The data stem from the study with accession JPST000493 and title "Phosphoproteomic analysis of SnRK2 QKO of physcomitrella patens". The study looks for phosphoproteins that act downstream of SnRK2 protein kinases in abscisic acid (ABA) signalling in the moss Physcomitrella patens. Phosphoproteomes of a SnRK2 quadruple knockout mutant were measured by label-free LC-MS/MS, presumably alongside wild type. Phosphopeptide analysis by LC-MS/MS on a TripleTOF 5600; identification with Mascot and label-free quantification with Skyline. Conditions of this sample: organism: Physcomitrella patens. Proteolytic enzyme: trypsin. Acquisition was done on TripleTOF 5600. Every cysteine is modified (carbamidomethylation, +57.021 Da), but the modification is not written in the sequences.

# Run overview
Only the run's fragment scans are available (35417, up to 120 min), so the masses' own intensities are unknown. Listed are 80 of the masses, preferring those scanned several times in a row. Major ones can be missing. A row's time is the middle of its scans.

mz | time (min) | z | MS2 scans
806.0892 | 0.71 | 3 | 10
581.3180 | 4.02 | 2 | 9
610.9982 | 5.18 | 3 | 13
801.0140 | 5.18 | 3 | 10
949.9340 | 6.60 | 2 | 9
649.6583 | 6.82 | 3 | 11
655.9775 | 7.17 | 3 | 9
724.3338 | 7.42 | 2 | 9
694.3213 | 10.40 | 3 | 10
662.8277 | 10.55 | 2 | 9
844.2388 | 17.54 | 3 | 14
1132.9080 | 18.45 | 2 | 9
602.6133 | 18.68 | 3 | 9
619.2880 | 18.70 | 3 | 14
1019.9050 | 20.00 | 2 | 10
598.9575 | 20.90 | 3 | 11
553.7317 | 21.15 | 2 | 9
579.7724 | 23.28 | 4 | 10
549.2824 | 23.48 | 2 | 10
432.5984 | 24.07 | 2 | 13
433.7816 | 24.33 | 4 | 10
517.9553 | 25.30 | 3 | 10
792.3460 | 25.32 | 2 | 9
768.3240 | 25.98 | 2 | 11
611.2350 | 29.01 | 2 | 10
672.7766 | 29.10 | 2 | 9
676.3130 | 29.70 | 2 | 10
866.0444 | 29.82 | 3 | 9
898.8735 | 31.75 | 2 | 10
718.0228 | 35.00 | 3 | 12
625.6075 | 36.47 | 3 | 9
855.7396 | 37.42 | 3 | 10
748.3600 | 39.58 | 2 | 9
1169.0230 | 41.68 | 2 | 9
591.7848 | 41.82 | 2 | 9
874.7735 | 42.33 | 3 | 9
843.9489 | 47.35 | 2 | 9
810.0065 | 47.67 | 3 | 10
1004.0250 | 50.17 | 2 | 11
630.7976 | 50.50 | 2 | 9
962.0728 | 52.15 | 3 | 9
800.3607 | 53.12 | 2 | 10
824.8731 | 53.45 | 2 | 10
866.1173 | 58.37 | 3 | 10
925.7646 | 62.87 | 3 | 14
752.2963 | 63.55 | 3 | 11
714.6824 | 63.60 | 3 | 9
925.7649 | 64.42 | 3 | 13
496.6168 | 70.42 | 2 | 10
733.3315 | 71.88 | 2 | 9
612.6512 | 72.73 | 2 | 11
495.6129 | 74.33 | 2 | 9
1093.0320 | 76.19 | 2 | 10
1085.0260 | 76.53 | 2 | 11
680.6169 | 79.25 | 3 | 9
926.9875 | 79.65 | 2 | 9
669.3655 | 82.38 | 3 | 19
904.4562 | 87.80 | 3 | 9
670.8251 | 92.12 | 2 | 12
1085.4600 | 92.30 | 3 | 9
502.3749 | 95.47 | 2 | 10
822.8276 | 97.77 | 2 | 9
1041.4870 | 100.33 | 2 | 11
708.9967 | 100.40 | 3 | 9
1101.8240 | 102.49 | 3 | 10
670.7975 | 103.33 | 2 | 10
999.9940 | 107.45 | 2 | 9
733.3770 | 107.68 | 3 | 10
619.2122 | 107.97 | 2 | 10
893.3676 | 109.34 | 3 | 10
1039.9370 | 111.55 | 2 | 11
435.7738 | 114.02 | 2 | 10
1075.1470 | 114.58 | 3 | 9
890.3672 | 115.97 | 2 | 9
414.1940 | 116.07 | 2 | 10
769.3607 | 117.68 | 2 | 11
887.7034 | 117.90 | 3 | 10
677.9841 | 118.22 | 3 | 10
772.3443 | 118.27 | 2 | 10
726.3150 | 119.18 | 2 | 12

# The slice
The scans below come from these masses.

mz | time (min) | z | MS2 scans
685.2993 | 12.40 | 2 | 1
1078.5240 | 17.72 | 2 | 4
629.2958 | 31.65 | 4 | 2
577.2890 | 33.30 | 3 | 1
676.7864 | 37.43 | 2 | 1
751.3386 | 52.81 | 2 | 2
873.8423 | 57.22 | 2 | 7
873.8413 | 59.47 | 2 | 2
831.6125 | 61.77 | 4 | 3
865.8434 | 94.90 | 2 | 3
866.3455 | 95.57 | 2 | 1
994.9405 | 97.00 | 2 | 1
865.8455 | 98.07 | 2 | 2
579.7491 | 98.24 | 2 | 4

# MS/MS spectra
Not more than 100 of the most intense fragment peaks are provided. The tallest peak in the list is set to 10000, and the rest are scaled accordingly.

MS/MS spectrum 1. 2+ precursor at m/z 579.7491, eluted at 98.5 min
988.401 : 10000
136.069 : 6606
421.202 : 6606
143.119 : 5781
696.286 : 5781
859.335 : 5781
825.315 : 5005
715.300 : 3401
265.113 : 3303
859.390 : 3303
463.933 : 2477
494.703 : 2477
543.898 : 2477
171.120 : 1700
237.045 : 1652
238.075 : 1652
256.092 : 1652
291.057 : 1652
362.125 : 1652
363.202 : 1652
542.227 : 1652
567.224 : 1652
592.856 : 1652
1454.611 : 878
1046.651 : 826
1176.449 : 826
Ion assignments: -
Candidate: not identified

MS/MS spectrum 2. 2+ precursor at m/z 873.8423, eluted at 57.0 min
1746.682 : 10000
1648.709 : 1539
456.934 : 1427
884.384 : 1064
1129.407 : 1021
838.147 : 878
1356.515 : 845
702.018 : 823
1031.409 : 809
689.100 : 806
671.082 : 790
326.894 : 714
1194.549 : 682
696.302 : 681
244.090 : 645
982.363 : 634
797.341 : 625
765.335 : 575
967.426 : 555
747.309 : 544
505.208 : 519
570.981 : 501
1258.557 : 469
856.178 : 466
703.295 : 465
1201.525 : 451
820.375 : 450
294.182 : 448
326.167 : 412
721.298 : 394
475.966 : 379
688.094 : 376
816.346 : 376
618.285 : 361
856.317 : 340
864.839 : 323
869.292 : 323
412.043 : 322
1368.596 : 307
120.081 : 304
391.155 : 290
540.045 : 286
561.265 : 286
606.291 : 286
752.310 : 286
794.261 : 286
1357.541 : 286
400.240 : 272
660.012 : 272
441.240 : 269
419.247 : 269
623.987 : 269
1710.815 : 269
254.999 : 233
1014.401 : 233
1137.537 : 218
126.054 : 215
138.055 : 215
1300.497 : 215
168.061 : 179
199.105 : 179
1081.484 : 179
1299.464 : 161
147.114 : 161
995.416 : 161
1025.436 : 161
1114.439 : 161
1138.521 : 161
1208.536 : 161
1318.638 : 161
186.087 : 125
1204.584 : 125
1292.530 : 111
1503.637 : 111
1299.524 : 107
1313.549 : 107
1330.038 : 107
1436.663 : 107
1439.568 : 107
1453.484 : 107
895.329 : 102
Ion assignments:
y1 +K 147.114
y2 +F 294.182
y7 895.329
y8 +S 982.363
y9 +M[+15.9949] 1129.407
y11 +GL 1299.524
y12 +G 1356.515
y13²⁺ +F 752.310
b3 +DAG 244.090
b4 +F 391.155
b6 +GG 505.208
b7 +L 618.285
b8 +M[+15.9949] 765.335
b14 1453.484
y6-H3PO4 696.302
y7-H3PO4 797.341
y8-H3PO4 884.384
y9-H3PO4 1031.409
y11-H3PO4 1201.525
y12-H3PO4 1258.557
y12-CH4SO 1292.530
b8-H2O 747.309
p-H2O²⁺ 864.839
p 1746.682
Imm-F 120.081
Candidate: DAGFGGLM[+15.9949]STAS[+79.9663]DM[+15.9949]FK (90%); else DAGFGGLM[+15.9949]ST[+79.9663]ASDM[+15.9949]FK (5%)
Same sequence; the site is what is uncertain.

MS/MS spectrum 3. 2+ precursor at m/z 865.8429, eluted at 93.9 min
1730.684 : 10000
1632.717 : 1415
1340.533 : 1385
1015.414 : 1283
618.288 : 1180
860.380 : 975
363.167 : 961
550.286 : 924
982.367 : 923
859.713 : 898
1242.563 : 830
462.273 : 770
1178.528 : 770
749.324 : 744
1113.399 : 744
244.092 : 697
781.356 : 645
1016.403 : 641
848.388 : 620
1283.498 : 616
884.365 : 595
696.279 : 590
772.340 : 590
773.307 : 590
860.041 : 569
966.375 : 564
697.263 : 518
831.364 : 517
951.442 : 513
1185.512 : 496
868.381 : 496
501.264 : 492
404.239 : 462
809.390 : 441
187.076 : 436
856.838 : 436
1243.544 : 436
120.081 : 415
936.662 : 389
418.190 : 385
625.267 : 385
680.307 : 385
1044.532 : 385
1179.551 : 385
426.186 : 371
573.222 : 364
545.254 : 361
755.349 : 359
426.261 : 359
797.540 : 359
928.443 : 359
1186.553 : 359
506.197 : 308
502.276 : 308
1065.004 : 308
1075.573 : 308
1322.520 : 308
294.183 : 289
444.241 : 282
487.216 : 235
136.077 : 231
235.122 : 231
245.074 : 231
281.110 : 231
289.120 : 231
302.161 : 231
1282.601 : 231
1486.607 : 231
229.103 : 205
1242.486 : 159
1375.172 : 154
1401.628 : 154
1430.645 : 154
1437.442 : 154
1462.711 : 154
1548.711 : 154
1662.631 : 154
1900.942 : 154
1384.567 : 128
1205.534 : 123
Against scan 2, this peptide measures about 16.00 Da lighter. Shared peaks include that scan's b3, b7, y2 and y8. Moved by the same mass: that scan's b8 to 749.324, y9 to 1113.399, y11 to 1283.498, y12 to 1340.533.
Ion assignments:
y2 +FK 294.183
y8 982.367
y9 +M 1113.399
y11 +GL 1283.498
y12 +G 1340.533
b3 +DAG 244.092
b7 618.288
b8 +M 749.324
y5-H3PO4 625.267
y8-H3PO4 884.365
y9-H3PO4 1015.414
y11-H3PO4 1185.512
y12-H3PO4 1242.563
y12-H2O 1322.520
b15-H3PO4 1486.607
p-H2O²⁺ 856.838
p 1730.684
Imm-F 120.081
Candidate: DAGFGGLMSTAS[+79.9663]DM[+15.9949]FK (55%); else DAGFGGLM[+15.9949]S[+79.9663]TASDMFK (25%); else DAGFGGLMS[+79.9663]TASDM[+15.9949]FK (10%); else DAGFGGLMST[+79.9663]ASDM[+15.9949]FK (5%)
Same sequence; the site is what is uncertain.

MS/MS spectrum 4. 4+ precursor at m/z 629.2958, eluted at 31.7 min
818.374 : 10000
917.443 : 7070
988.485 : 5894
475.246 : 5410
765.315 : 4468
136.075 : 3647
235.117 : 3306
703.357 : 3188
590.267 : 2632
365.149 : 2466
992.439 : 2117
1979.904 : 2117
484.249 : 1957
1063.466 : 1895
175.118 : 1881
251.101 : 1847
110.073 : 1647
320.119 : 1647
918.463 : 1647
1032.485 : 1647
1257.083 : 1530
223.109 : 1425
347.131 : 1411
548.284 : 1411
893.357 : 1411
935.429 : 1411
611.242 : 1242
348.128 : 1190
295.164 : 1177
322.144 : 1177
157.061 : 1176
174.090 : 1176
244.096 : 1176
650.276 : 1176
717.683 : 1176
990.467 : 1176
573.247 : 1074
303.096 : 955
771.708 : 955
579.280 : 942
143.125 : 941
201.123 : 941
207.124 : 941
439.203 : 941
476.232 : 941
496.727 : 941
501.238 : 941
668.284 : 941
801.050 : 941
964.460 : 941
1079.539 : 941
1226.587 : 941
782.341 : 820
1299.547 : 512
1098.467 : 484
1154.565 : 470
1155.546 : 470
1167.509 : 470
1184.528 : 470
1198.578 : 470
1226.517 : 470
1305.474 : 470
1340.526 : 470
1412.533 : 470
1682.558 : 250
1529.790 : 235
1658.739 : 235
Ion assignments:
y1 +R 175.118
y3 +YH 475.246
y4 +D 590.267
y5 +I 703.357
y6 +D 818.374
y7 +V 917.443
y8 +A 988.485
y17 1979.904
y17²⁺ 990.467
y20³⁺ +YAV 771.708
b3 +NSY 365.149
b11 1184.528
b12 +D 1299.547
b12²⁺ 650.276
y4-NH3 573.247
y10-NH3 1198.578
b3-H2O 347.131
b11-NH3 1167.509
a2 174.090
internal PH-CO 207.124
internal SY-CO 223.109
internal PH 235.117
internal SY 251.101
Imm-H 110.073
Imm-Y 136.075
Candidate: NSYAVPHSEQADQVAVDIDYHR (99%)

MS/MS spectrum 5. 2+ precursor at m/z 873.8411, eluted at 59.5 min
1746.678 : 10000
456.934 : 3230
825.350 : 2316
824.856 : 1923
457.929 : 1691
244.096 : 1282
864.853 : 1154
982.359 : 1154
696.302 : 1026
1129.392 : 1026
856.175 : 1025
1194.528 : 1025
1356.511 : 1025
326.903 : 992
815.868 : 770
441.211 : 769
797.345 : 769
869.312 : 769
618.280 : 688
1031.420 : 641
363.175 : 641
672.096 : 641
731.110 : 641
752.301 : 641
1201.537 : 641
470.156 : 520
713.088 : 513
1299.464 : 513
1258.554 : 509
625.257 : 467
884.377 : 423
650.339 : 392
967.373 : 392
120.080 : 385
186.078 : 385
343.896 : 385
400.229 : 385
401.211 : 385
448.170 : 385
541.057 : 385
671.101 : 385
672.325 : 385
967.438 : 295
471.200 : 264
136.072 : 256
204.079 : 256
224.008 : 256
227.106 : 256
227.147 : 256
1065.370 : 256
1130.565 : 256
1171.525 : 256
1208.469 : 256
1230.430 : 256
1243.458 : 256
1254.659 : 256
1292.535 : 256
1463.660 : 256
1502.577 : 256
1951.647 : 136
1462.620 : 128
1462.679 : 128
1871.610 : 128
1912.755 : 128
The same precursor as scan 2, but 3 min later. Recurring here: that scan's b3, b7, y8, y9, y12 and y13²⁺.
Ion assignments:
y3 +M[+15.9949]FK 441.211
y8 982.359
y9 +M[+15.9949] 1129.392
y12 +GGL 1356.511
y13²⁺ +F 752.301
b3 +DAG 244.096
b7 618.280
y5-H3PO4 625.257
y6-H3PO4 696.302
y7-H3PO4 797.345
y8-H3PO4 884.377
y9-H3PO4 1031.420
y11-H3PO4 1201.537
y12-H3PO4 1258.554
y14-H3PO4 1462.620
b13-H3PO4 1208.469
b15-H3PO4 1502.577
p-H3PO4²⁺ 824.856
p-H2O²⁺ 864.853
p 1746.678
Imm-F 120.080
Candidate: DAGFGGLM[+15.9949]STAS[+79.9663]DM[+15.9949]FK (98%)

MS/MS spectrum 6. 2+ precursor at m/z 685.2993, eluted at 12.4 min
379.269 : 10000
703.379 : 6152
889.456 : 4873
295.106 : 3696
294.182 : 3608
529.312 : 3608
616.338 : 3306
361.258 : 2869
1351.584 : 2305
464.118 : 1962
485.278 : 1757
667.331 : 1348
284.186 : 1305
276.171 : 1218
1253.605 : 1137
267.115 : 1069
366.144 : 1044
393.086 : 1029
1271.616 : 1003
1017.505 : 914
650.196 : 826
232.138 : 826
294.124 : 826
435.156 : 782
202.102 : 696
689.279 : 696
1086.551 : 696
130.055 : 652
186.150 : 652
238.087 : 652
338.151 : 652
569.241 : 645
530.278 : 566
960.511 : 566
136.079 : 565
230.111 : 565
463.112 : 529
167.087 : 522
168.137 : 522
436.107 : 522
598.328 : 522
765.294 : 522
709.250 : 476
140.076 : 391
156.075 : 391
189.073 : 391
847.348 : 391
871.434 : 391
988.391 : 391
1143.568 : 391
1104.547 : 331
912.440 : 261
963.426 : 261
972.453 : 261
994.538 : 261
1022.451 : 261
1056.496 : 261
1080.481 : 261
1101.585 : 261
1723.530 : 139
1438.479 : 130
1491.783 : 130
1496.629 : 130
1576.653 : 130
Ion assignments:
y2 +GR 232.138
y5 +PSL 529.312
y6 +S 616.338
y7 +S 703.379
y8 +W 889.456
y10 +GA 1017.505
y6-H2O 598.328
y8-H2O 871.434
y11-H3PO4 1086.551
y12-H3PO4 1143.568
b4-NH3 393.086
b5-NH3 464.118
b6-H3PO4 569.241
b6-NH3 650.196
Candidate: QGS[+79.9663]GAWSSPSLGR (99%)

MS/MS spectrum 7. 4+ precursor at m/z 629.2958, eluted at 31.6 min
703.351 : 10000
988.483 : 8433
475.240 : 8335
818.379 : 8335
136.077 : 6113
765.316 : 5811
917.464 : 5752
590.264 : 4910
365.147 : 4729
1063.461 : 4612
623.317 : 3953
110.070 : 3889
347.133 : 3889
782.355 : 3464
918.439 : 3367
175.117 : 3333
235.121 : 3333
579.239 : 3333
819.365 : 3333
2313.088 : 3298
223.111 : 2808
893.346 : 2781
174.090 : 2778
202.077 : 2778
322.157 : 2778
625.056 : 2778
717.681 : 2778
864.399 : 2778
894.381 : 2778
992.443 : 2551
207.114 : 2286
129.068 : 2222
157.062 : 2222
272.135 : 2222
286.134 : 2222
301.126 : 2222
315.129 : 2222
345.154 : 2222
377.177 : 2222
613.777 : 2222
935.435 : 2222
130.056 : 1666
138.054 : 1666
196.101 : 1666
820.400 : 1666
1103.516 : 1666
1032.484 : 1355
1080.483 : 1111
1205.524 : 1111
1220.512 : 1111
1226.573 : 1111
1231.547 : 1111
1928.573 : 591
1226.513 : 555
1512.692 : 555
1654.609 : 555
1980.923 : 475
The same precursor as scan 4 and at about the same time. The peaks in common include that scan's b3, y1, y3, y4, y5, y6 and y8.
Ion assignments:
y1 +R 175.117
y3 +YH 475.240
y4 +D 590.264
y5 +I 703.351
y5³⁺ 235.121
y6 +D 818.379
y8 +AV 988.483
y20 2313.088
b3 +NSY 365.147
y13-NH3 1512.692
y15-H2O²⁺ 864.399
b3-H2O 347.133
a2 174.090
internal QAD 315.129
Imm-H 110.070
Imm-Y 136.077
Candidate: NSYAVPHSEQADQVAVDIDYHR (90%)

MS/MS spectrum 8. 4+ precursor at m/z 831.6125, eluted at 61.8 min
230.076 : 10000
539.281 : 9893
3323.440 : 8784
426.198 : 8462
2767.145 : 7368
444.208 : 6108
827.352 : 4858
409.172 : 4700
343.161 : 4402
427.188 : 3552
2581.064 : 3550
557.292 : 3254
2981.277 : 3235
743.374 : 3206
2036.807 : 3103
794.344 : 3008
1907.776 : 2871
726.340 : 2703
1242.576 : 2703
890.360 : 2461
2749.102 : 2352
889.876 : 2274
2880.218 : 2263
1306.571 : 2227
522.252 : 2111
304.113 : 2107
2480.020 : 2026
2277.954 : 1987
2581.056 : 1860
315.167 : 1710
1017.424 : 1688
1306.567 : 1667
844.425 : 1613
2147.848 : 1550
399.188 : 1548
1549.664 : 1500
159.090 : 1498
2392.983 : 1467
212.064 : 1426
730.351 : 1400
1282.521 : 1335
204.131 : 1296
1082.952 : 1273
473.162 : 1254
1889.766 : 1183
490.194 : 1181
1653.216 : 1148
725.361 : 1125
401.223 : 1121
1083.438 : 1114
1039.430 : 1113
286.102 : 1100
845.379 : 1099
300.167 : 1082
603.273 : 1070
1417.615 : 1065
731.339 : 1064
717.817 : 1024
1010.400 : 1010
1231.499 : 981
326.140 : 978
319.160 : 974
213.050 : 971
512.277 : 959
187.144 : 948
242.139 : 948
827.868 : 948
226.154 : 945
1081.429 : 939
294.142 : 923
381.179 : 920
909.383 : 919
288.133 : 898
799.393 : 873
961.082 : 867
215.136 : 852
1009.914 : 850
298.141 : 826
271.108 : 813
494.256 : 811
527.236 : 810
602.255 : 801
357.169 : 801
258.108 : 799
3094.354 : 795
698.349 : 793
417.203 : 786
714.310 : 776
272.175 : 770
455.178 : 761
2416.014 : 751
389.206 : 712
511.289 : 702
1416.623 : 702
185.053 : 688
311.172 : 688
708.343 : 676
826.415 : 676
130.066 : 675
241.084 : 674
Ion assignments:
y2 +GK 204.131
y3 +D 319.160
y7 794.344
y8 +D 909.383
y10 +GD 1081.429
y12 +PK 1306.571
y13²⁺ +Q 717.817
y14 +D 1549.664
y17²⁺ +GGD 889.876
y18 +E 1907.776
y19 +E 2036.807
y20²⁺ +Q 1082.952
y21 +L 2277.954
y22 +D 2392.983
y23 +S 2480.020
y23³⁺ 827.352
y24 +T 2581.056
y25 +W 2767.145
y26 +L 2880.218
y27 +T 2981.277
y28 +L 3094.354
b2 +DN 230.076
b3 +L 343.161
b4 +T 444.208
b5 +L 557.292
b6 +W 743.374
b7 +T 844.425
y7-CH4SO 730.351
y8-CH4SO 845.379
y10-CH4SO 1017.424
y12-CH4SO 1242.576
y13-H2O 1416.623
y13-NH3 1417.615
y18-H2O 1889.766
y19-H2O²⁺ 1009.914
y19-NH3²⁺ 1010.400
y20-NH3 2147.848
y23-CH4SO 2416.014
y23-H2O²⁺ 1231.499
y24-NH3²⁺ 1282.521
y25-H2O 2749.102
b2-H2O 212.064
b2-NH3 213.050
b3-NH3 326.140
b4-H2O 426.198
b4-NH3 427.188
b5-H2O 539.281
b6-H2O 725.361
b6-NH3 726.340
b7-H2O 826.415
a3 315.167
p 3323.440
internal PK 226.154
internal QE 258.108
internal TSD-H2O 286.102
internal WT 288.133
internal TSD 304.113
internal WTSD 490.194
Imm-W 159.090
Candidate: DNLTLWTSDLQEEGGDDQPKGDDM[+15.9949]RGDDGK (99%)

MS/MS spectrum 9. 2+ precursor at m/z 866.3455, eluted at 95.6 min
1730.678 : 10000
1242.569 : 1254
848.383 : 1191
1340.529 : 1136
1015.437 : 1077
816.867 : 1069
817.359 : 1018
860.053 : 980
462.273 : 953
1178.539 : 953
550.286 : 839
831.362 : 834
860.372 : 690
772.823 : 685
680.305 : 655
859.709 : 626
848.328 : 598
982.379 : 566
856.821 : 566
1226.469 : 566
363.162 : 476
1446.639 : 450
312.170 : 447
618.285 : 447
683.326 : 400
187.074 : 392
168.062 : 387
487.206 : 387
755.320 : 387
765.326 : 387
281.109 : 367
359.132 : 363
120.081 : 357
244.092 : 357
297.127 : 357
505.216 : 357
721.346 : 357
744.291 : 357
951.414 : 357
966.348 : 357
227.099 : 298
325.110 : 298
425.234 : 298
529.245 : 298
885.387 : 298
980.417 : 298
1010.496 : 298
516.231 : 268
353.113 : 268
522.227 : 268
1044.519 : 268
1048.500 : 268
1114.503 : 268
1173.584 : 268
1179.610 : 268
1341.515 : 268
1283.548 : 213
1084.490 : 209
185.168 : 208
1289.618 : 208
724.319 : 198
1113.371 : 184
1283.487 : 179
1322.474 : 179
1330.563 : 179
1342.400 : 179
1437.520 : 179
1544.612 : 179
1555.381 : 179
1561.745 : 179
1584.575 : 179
Ion assignments:
y8 966.348
y10 +LM[+15.9949] 1226.469
y11 +G 1283.487
y12 +G 1340.529
y13²⁺ +F 744.291
y14 +G 1544.612
y14²⁺ 772.823
b2 +DA 187.074
b3 +G 244.092
b7 618.285
b8 +M[+15.9949] 765.326
b14 1437.520
b15 +F 1584.575
y6-H3PO4 680.305
y9-H3PO4 1015.437
y12-H3PO4 1242.569
y14-H3PO4 1446.639
p-H3PO4²⁺ 816.867
p-H2O²⁺ 856.821
p 1730.678
Imm-F 120.081
Candidate: DAGFGGLM[+15.9949]STAS[+79.9663]DMFK as its M+1 isotope (70%); else DAGFGGLM[+15.9949]S[+79.9663]TASDMFK as its M+1 isotope (5%)
Same sequence; the site is what is uncertain.

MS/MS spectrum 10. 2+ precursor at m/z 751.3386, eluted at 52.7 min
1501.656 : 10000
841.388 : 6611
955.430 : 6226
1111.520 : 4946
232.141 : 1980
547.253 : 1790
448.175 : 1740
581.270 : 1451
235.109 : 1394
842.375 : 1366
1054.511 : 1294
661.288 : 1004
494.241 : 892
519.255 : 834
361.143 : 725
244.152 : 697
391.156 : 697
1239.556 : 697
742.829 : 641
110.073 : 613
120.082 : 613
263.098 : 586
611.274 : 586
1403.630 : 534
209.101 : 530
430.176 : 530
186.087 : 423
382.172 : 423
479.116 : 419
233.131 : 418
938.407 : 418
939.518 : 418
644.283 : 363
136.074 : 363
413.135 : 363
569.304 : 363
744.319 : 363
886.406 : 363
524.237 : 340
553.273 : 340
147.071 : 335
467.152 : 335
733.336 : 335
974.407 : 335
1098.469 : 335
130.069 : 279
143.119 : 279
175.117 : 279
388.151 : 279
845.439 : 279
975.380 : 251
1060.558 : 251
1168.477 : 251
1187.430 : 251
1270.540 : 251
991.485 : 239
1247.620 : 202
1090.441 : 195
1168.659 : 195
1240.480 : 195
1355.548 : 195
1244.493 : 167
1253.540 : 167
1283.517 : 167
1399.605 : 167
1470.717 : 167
Ion assignments:
y1 +R 175.117
y2 +G 232.141
y4 +FD 494.241
y5 +S 581.270
y6 +Y 744.319
y7 +P 841.388
y8 +N 955.430
y9 +V 1054.511
y10 +G 1111.520
y11 +Q 1239.556
b2 +DF 263.098
b3 +Q 391.156
b4 +G 448.175
b5 +V 547.253
b6 +N 661.288
b11 1270.540
y8-NH3 938.407
y11-H2O²⁺ 611.274
b4-H2O 430.176
a2 235.109
a5 519.255
p-NH3²⁺ 742.829
internal QG 186.087
Imm-F 120.082
Imm-Y 136.074
Candidate: DFQGVNPYSFDGR (99%)

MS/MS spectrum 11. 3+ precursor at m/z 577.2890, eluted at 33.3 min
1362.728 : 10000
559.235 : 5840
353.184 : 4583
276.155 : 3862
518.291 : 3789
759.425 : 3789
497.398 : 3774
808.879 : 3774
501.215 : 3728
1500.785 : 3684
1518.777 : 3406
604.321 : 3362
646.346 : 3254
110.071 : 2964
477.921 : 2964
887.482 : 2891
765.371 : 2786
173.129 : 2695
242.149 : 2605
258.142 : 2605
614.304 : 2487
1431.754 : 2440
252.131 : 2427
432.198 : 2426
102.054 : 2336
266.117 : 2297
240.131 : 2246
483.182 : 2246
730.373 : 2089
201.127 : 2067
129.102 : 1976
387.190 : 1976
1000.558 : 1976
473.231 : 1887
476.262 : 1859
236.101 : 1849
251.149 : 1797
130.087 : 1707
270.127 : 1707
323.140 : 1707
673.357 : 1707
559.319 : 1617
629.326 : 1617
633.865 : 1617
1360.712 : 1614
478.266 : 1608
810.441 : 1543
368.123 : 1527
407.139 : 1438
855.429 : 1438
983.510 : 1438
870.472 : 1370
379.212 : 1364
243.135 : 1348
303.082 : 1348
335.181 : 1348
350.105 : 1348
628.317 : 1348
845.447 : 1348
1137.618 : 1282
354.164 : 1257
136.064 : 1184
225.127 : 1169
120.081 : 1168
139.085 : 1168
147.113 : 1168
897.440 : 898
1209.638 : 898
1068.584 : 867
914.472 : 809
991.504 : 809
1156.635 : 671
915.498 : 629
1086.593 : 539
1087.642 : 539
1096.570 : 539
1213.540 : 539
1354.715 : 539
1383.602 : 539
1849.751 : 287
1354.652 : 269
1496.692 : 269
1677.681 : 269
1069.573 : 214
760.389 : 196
Ion assignments:
y1 +K 147.113
y2 +E 276.155
y4 +LE 518.291
y5 +Q 646.346
y6 +I 759.425
y7 +Q 887.482
y8 +L 1000.558
y9 +H 1137.618
y12 +PGA 1362.728
y13²⁺ +S[+79.9663] 765.371
y14²⁺ +S 808.879
b2 +LS 201.127
b3 +S[+79.9663] 368.123
y1-H2O 129.102
y1-NH3 130.087
y2-H2O 258.142
y3-H2O 387.190
y5-NH3 629.326
y7-NH3 870.472
y12-NH3²⁺ 673.357
y13-H3PO4 1431.754
y14-H3PO4 1518.777
b3-H2O 350.105
a2 173.129
internal LQ 242.149
internal LE 243.135
internal HL 251.149
internal PGAHL 476.262
internal PGAHLQ 604.321
Imm-E 102.054
Imm-H 110.071
Candidate: LSS[+79.9663]PGAHLQIQLEEK (99%)

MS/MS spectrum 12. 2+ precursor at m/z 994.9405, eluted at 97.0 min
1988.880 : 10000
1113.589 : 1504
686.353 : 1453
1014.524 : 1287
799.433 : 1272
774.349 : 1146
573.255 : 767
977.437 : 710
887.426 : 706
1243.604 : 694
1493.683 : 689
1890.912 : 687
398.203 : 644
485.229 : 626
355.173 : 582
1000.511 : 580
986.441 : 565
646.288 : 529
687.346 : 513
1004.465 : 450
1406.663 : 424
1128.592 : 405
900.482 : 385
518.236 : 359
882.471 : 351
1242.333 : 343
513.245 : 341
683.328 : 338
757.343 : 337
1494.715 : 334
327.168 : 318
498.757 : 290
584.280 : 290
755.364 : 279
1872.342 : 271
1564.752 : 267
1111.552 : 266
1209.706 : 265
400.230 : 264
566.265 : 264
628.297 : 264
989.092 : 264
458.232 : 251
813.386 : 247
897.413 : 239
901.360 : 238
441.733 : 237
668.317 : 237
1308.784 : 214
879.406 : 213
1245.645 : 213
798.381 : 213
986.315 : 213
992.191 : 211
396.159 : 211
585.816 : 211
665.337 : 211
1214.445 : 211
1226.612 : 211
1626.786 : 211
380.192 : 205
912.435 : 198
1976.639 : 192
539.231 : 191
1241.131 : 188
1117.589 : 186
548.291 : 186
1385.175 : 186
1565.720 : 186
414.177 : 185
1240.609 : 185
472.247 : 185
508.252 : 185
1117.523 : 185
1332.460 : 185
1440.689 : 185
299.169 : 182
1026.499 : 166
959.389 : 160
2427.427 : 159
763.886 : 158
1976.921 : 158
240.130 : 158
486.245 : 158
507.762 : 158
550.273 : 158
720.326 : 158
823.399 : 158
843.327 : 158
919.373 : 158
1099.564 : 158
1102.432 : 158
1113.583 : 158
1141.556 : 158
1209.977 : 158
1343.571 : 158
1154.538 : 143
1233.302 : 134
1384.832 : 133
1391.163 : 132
Ion assignments:
y3 +HQA 355.173
y4 +Y 518.236
y5 +Q 646.288
y6 +Q 774.349
y7 +L 887.426
y8 +L 1000.511
y9 +Q 1128.592
y10 +D 1243.604
y11 +Y 1406.663
y12 +S 1493.683
y13 +A 1564.752
b10 1102.432
b12 +LQ 1343.571
y9-NH3 1111.552
b4-H3PO4 327.168
b5-H3PO4 398.203
b6-H3PO4 485.229
b10-H3PO4 1004.465
p-NH3²⁺ 986.441
Candidate: S[+79.9663]GSLASYDQLLQQYHQA (60%); else SGS[+79.9663]LASYDQLLQQYHQA (40%)
Same sequence; the site is what is uncertain.

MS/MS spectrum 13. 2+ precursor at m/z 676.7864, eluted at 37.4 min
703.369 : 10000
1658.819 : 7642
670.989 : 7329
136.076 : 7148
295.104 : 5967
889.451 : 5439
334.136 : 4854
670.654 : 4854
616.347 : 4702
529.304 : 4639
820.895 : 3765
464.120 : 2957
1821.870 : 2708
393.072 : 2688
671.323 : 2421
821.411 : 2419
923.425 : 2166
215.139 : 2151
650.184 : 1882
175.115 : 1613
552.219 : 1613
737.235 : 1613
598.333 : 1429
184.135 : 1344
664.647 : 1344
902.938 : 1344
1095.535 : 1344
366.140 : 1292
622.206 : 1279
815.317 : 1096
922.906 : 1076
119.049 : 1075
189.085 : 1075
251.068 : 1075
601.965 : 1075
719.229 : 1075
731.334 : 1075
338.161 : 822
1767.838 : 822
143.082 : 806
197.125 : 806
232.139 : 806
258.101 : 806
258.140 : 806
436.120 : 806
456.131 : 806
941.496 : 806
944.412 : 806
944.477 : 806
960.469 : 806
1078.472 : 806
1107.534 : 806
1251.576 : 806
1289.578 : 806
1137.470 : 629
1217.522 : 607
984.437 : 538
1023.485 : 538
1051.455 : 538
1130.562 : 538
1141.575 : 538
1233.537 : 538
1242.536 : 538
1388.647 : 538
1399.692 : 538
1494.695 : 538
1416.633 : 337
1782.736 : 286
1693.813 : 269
Against scan 6, this peptide measures about 17.03 Da lighter. The peaks in common include that scan's y2, y5, y6, y7 and y8.
Ion assignments:
y2 +GR 232.139
y5 +PSL 529.304
y6 +S 616.347
y7 +S 703.369
y8 +W 889.451
b5 464.120
b6 +W 650.184
b7 +S 737.235
y6-H2O 598.333
b4-H3PO4 295.104
b5-H3PO4 366.140
b6-H3PO4 552.219
b7-H2O 719.229
a5 436.120
Candidate: [-17.0265]-QGS[+79.9663]GAWSSPSLGR (99%)

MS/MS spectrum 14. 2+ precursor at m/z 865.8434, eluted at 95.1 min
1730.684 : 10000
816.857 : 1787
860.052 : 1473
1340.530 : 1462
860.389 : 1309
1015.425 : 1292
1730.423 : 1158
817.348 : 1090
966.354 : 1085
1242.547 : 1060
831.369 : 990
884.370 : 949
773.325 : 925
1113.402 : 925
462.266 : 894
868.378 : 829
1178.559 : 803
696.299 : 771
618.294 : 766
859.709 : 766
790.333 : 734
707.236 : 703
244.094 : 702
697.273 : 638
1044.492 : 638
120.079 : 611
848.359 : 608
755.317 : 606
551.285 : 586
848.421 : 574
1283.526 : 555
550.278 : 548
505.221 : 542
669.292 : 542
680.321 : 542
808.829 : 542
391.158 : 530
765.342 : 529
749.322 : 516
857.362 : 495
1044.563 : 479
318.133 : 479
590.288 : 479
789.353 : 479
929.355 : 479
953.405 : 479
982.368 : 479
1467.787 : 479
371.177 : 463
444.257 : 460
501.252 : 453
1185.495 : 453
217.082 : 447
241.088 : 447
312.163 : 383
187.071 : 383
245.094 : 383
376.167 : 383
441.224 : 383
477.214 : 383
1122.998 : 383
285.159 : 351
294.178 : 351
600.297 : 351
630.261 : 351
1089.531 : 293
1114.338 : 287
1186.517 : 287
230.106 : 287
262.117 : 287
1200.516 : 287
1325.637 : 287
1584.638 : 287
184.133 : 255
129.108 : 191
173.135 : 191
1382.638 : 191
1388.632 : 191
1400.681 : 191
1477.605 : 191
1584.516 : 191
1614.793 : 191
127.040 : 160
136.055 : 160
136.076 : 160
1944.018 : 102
Relative to scan 5, the neutral mass is about 16.00 Da lighter. Recurring here: that scan's b3, b7 and y8. Shifted by that mass: that scan's y9 to 1113.402, y12 to 1340.530.
Ion assignments:
y2 +FK 294.178
y3 +M[+15.9949] 441.224
y8 982.368
y9 +M 1113.402
y11 +GL 1283.526
y12 +G 1340.530
b2 +DA 187.071
b3 +G 244.094
b4 +F 391.158
b7 +GGL 618.294
b8 +M 749.322
y6-H3PO4 696.299
y8-H3PO4 884.370
y9-H3PO4 1015.425
y12-H3PO4 1242.547
p-H3PO4²⁺ 816.857
p 1730.684
internal GFG 262.117
Imm-F 120.079
Candidate: DAGFGGLMSTAS[+79.9663]DM[+15.9949]FK (95%)

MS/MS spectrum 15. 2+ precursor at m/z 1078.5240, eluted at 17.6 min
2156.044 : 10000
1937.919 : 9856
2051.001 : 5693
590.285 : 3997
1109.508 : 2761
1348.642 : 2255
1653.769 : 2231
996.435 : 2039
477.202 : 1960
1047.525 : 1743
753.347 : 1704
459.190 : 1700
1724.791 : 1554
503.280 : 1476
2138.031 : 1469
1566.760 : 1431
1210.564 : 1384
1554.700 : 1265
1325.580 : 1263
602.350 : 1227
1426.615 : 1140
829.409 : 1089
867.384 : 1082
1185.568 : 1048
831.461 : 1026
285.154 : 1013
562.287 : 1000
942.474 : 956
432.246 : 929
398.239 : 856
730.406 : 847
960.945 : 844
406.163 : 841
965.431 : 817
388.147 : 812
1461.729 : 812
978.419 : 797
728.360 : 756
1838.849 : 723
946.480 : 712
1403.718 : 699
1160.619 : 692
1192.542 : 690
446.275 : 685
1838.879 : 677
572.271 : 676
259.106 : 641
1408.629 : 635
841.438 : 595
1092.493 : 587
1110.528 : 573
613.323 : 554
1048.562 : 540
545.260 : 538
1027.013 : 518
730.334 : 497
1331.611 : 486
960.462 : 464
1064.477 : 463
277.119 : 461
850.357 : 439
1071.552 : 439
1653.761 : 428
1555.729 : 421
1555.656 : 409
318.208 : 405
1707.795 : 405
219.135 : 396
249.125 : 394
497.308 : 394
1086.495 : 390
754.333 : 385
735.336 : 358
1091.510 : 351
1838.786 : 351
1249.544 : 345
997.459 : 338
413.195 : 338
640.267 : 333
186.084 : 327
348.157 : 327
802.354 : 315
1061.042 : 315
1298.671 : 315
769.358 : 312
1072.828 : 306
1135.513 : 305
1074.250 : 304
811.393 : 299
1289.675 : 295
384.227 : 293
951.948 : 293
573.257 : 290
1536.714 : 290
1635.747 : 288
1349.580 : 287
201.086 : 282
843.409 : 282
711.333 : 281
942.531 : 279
Ion assignments:
y2 +IS 219.135
y3 +V 318.208
y4 +N 432.246
y5 +A 503.280
y6 +V 602.350
y7 +Q 730.406
y8 +T 831.461
y9 +D 946.480
y10 +T 1047.525
y11 +L 1160.619
y12 +E 1289.675
y13 +N 1403.718
y14 +Y 1566.760
b2 +EF 277.119
b3 +E 406.163
b4 +A 477.202
b5 +I 590.285
b6 +Y 753.347
b7 +N 867.384
b8 +E 996.435
b9 +L 1109.508
b10 +T 1210.564
b11 +D 1325.580
b12 +T 1426.615
b13 +Q 1554.700
b14 +V 1653.761
b15 +A 1724.791
b16 +N 1838.849
b17 +V 1937.919
b18 +I 2051.001
b2-H2O 259.106
b3-H2O 388.147
b4-H2O 459.190
b5-H2O 572.271
b6-H2O 735.336
b7-NH3 850.357
b8-H2O 978.419
b9-H2O 1091.510
b9-NH3 1092.493
b10-H2O 1192.542
b12-H2O 1408.629
b13-H2O 1536.714
b14-H2O 1635.747
b15-NH3 1707.795
a2 249.125
a5 562.287
p 2156.044
internal EA 201.086
internal VAN 285.154
internal FEA 348.157
internal VANV 384.227
internal ANVI 398.239
Candidate: EFEAIYNELTDTQVANVIS (99%)

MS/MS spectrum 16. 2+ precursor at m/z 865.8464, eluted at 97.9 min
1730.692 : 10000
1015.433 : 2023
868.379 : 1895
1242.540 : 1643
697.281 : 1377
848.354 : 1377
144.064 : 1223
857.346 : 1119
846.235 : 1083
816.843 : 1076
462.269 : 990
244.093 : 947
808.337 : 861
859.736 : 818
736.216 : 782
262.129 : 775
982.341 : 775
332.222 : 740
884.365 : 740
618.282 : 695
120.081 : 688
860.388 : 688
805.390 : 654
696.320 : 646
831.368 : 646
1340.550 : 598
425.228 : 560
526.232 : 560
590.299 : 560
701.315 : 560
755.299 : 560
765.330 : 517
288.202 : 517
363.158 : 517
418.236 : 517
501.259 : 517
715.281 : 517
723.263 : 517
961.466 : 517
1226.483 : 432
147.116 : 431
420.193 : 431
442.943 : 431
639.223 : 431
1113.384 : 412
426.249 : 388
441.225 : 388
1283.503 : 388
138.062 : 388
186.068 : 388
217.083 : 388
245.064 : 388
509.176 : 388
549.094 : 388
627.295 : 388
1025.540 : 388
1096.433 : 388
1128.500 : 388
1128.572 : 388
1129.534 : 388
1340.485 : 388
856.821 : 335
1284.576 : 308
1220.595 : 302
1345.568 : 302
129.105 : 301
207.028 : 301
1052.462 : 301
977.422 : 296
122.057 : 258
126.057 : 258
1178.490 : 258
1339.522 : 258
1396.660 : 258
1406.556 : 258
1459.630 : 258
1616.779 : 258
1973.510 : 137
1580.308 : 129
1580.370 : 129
The same precursor as scan 14, but 3 min later. A modification may sit on another residue here, which would move the fragments between the two sites. The peaks in common include that scan's b3, b7, y9, y11 and y12.
Ion assignments:
y3 +MFK 425.228
y9 1113.384
y10 +L 1226.483
y11 +G 1283.503
y12 +G 1340.550
y15²⁺ +AGF 808.337
b3 +DAG 244.093
b7 618.282
b8 +M[+15.9949] 765.330
y8-H3PO4 868.379
y9-H3PO4 1015.433
y10-H3PO4 1128.500
y12-H3PO4 1242.540
b14-H3PO4 1339.522
a7 590.299
p-H3PO4²⁺ 816.843
p-H2O²⁺ 856.821
p-NH3²⁺ 857.346
p 1730.692
Imm-F 120.081
Candidate: DAGFGGLM[+15.9949]S[+79.9663]TASDMFK (95%)

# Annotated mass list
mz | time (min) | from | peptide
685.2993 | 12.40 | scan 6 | QGS[+79.9663]GAWSSPSLGR
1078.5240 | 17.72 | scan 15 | EFEAIYNELTDTQVANVIS
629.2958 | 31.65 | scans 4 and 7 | NSYAVPHSEQADQVAVDIDYHR
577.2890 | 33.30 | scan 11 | LSS[+79.9663]PGAHLQIQLEEK
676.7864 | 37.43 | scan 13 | [-17.0265]-QGS[+79.9663]GAWSSPSLGR
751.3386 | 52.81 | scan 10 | DFQGVNPYSFDGR
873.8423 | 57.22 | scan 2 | DAGFGGLM[+15.9949]STAS[+79.9663]DM[+15.9949]FK (site uncertain)
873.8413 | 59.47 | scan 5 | DAGFGGLM[+15.9949]STAS[+79.9663]DM[+15.9949]FK
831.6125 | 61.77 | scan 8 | DNLTLWTSDLQEEGGDDQPKGDDM[+15.9949]RGDDGK
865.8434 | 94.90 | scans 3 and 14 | DAGFGGLMSTAS[+79.9663]DM[+15.9949]FK
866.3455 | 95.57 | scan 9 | DAGFGGLM[+15.9949]STAS[+79.9663]DMFK as its M+1 isotope (uncertain)
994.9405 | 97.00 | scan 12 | S[+79.9663]GSLASYDQLLQQYHQA (site uncertain)
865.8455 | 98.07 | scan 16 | DAGFGGLM[+15.9949]S[+79.9663]TASDMFK
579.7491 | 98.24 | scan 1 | unknown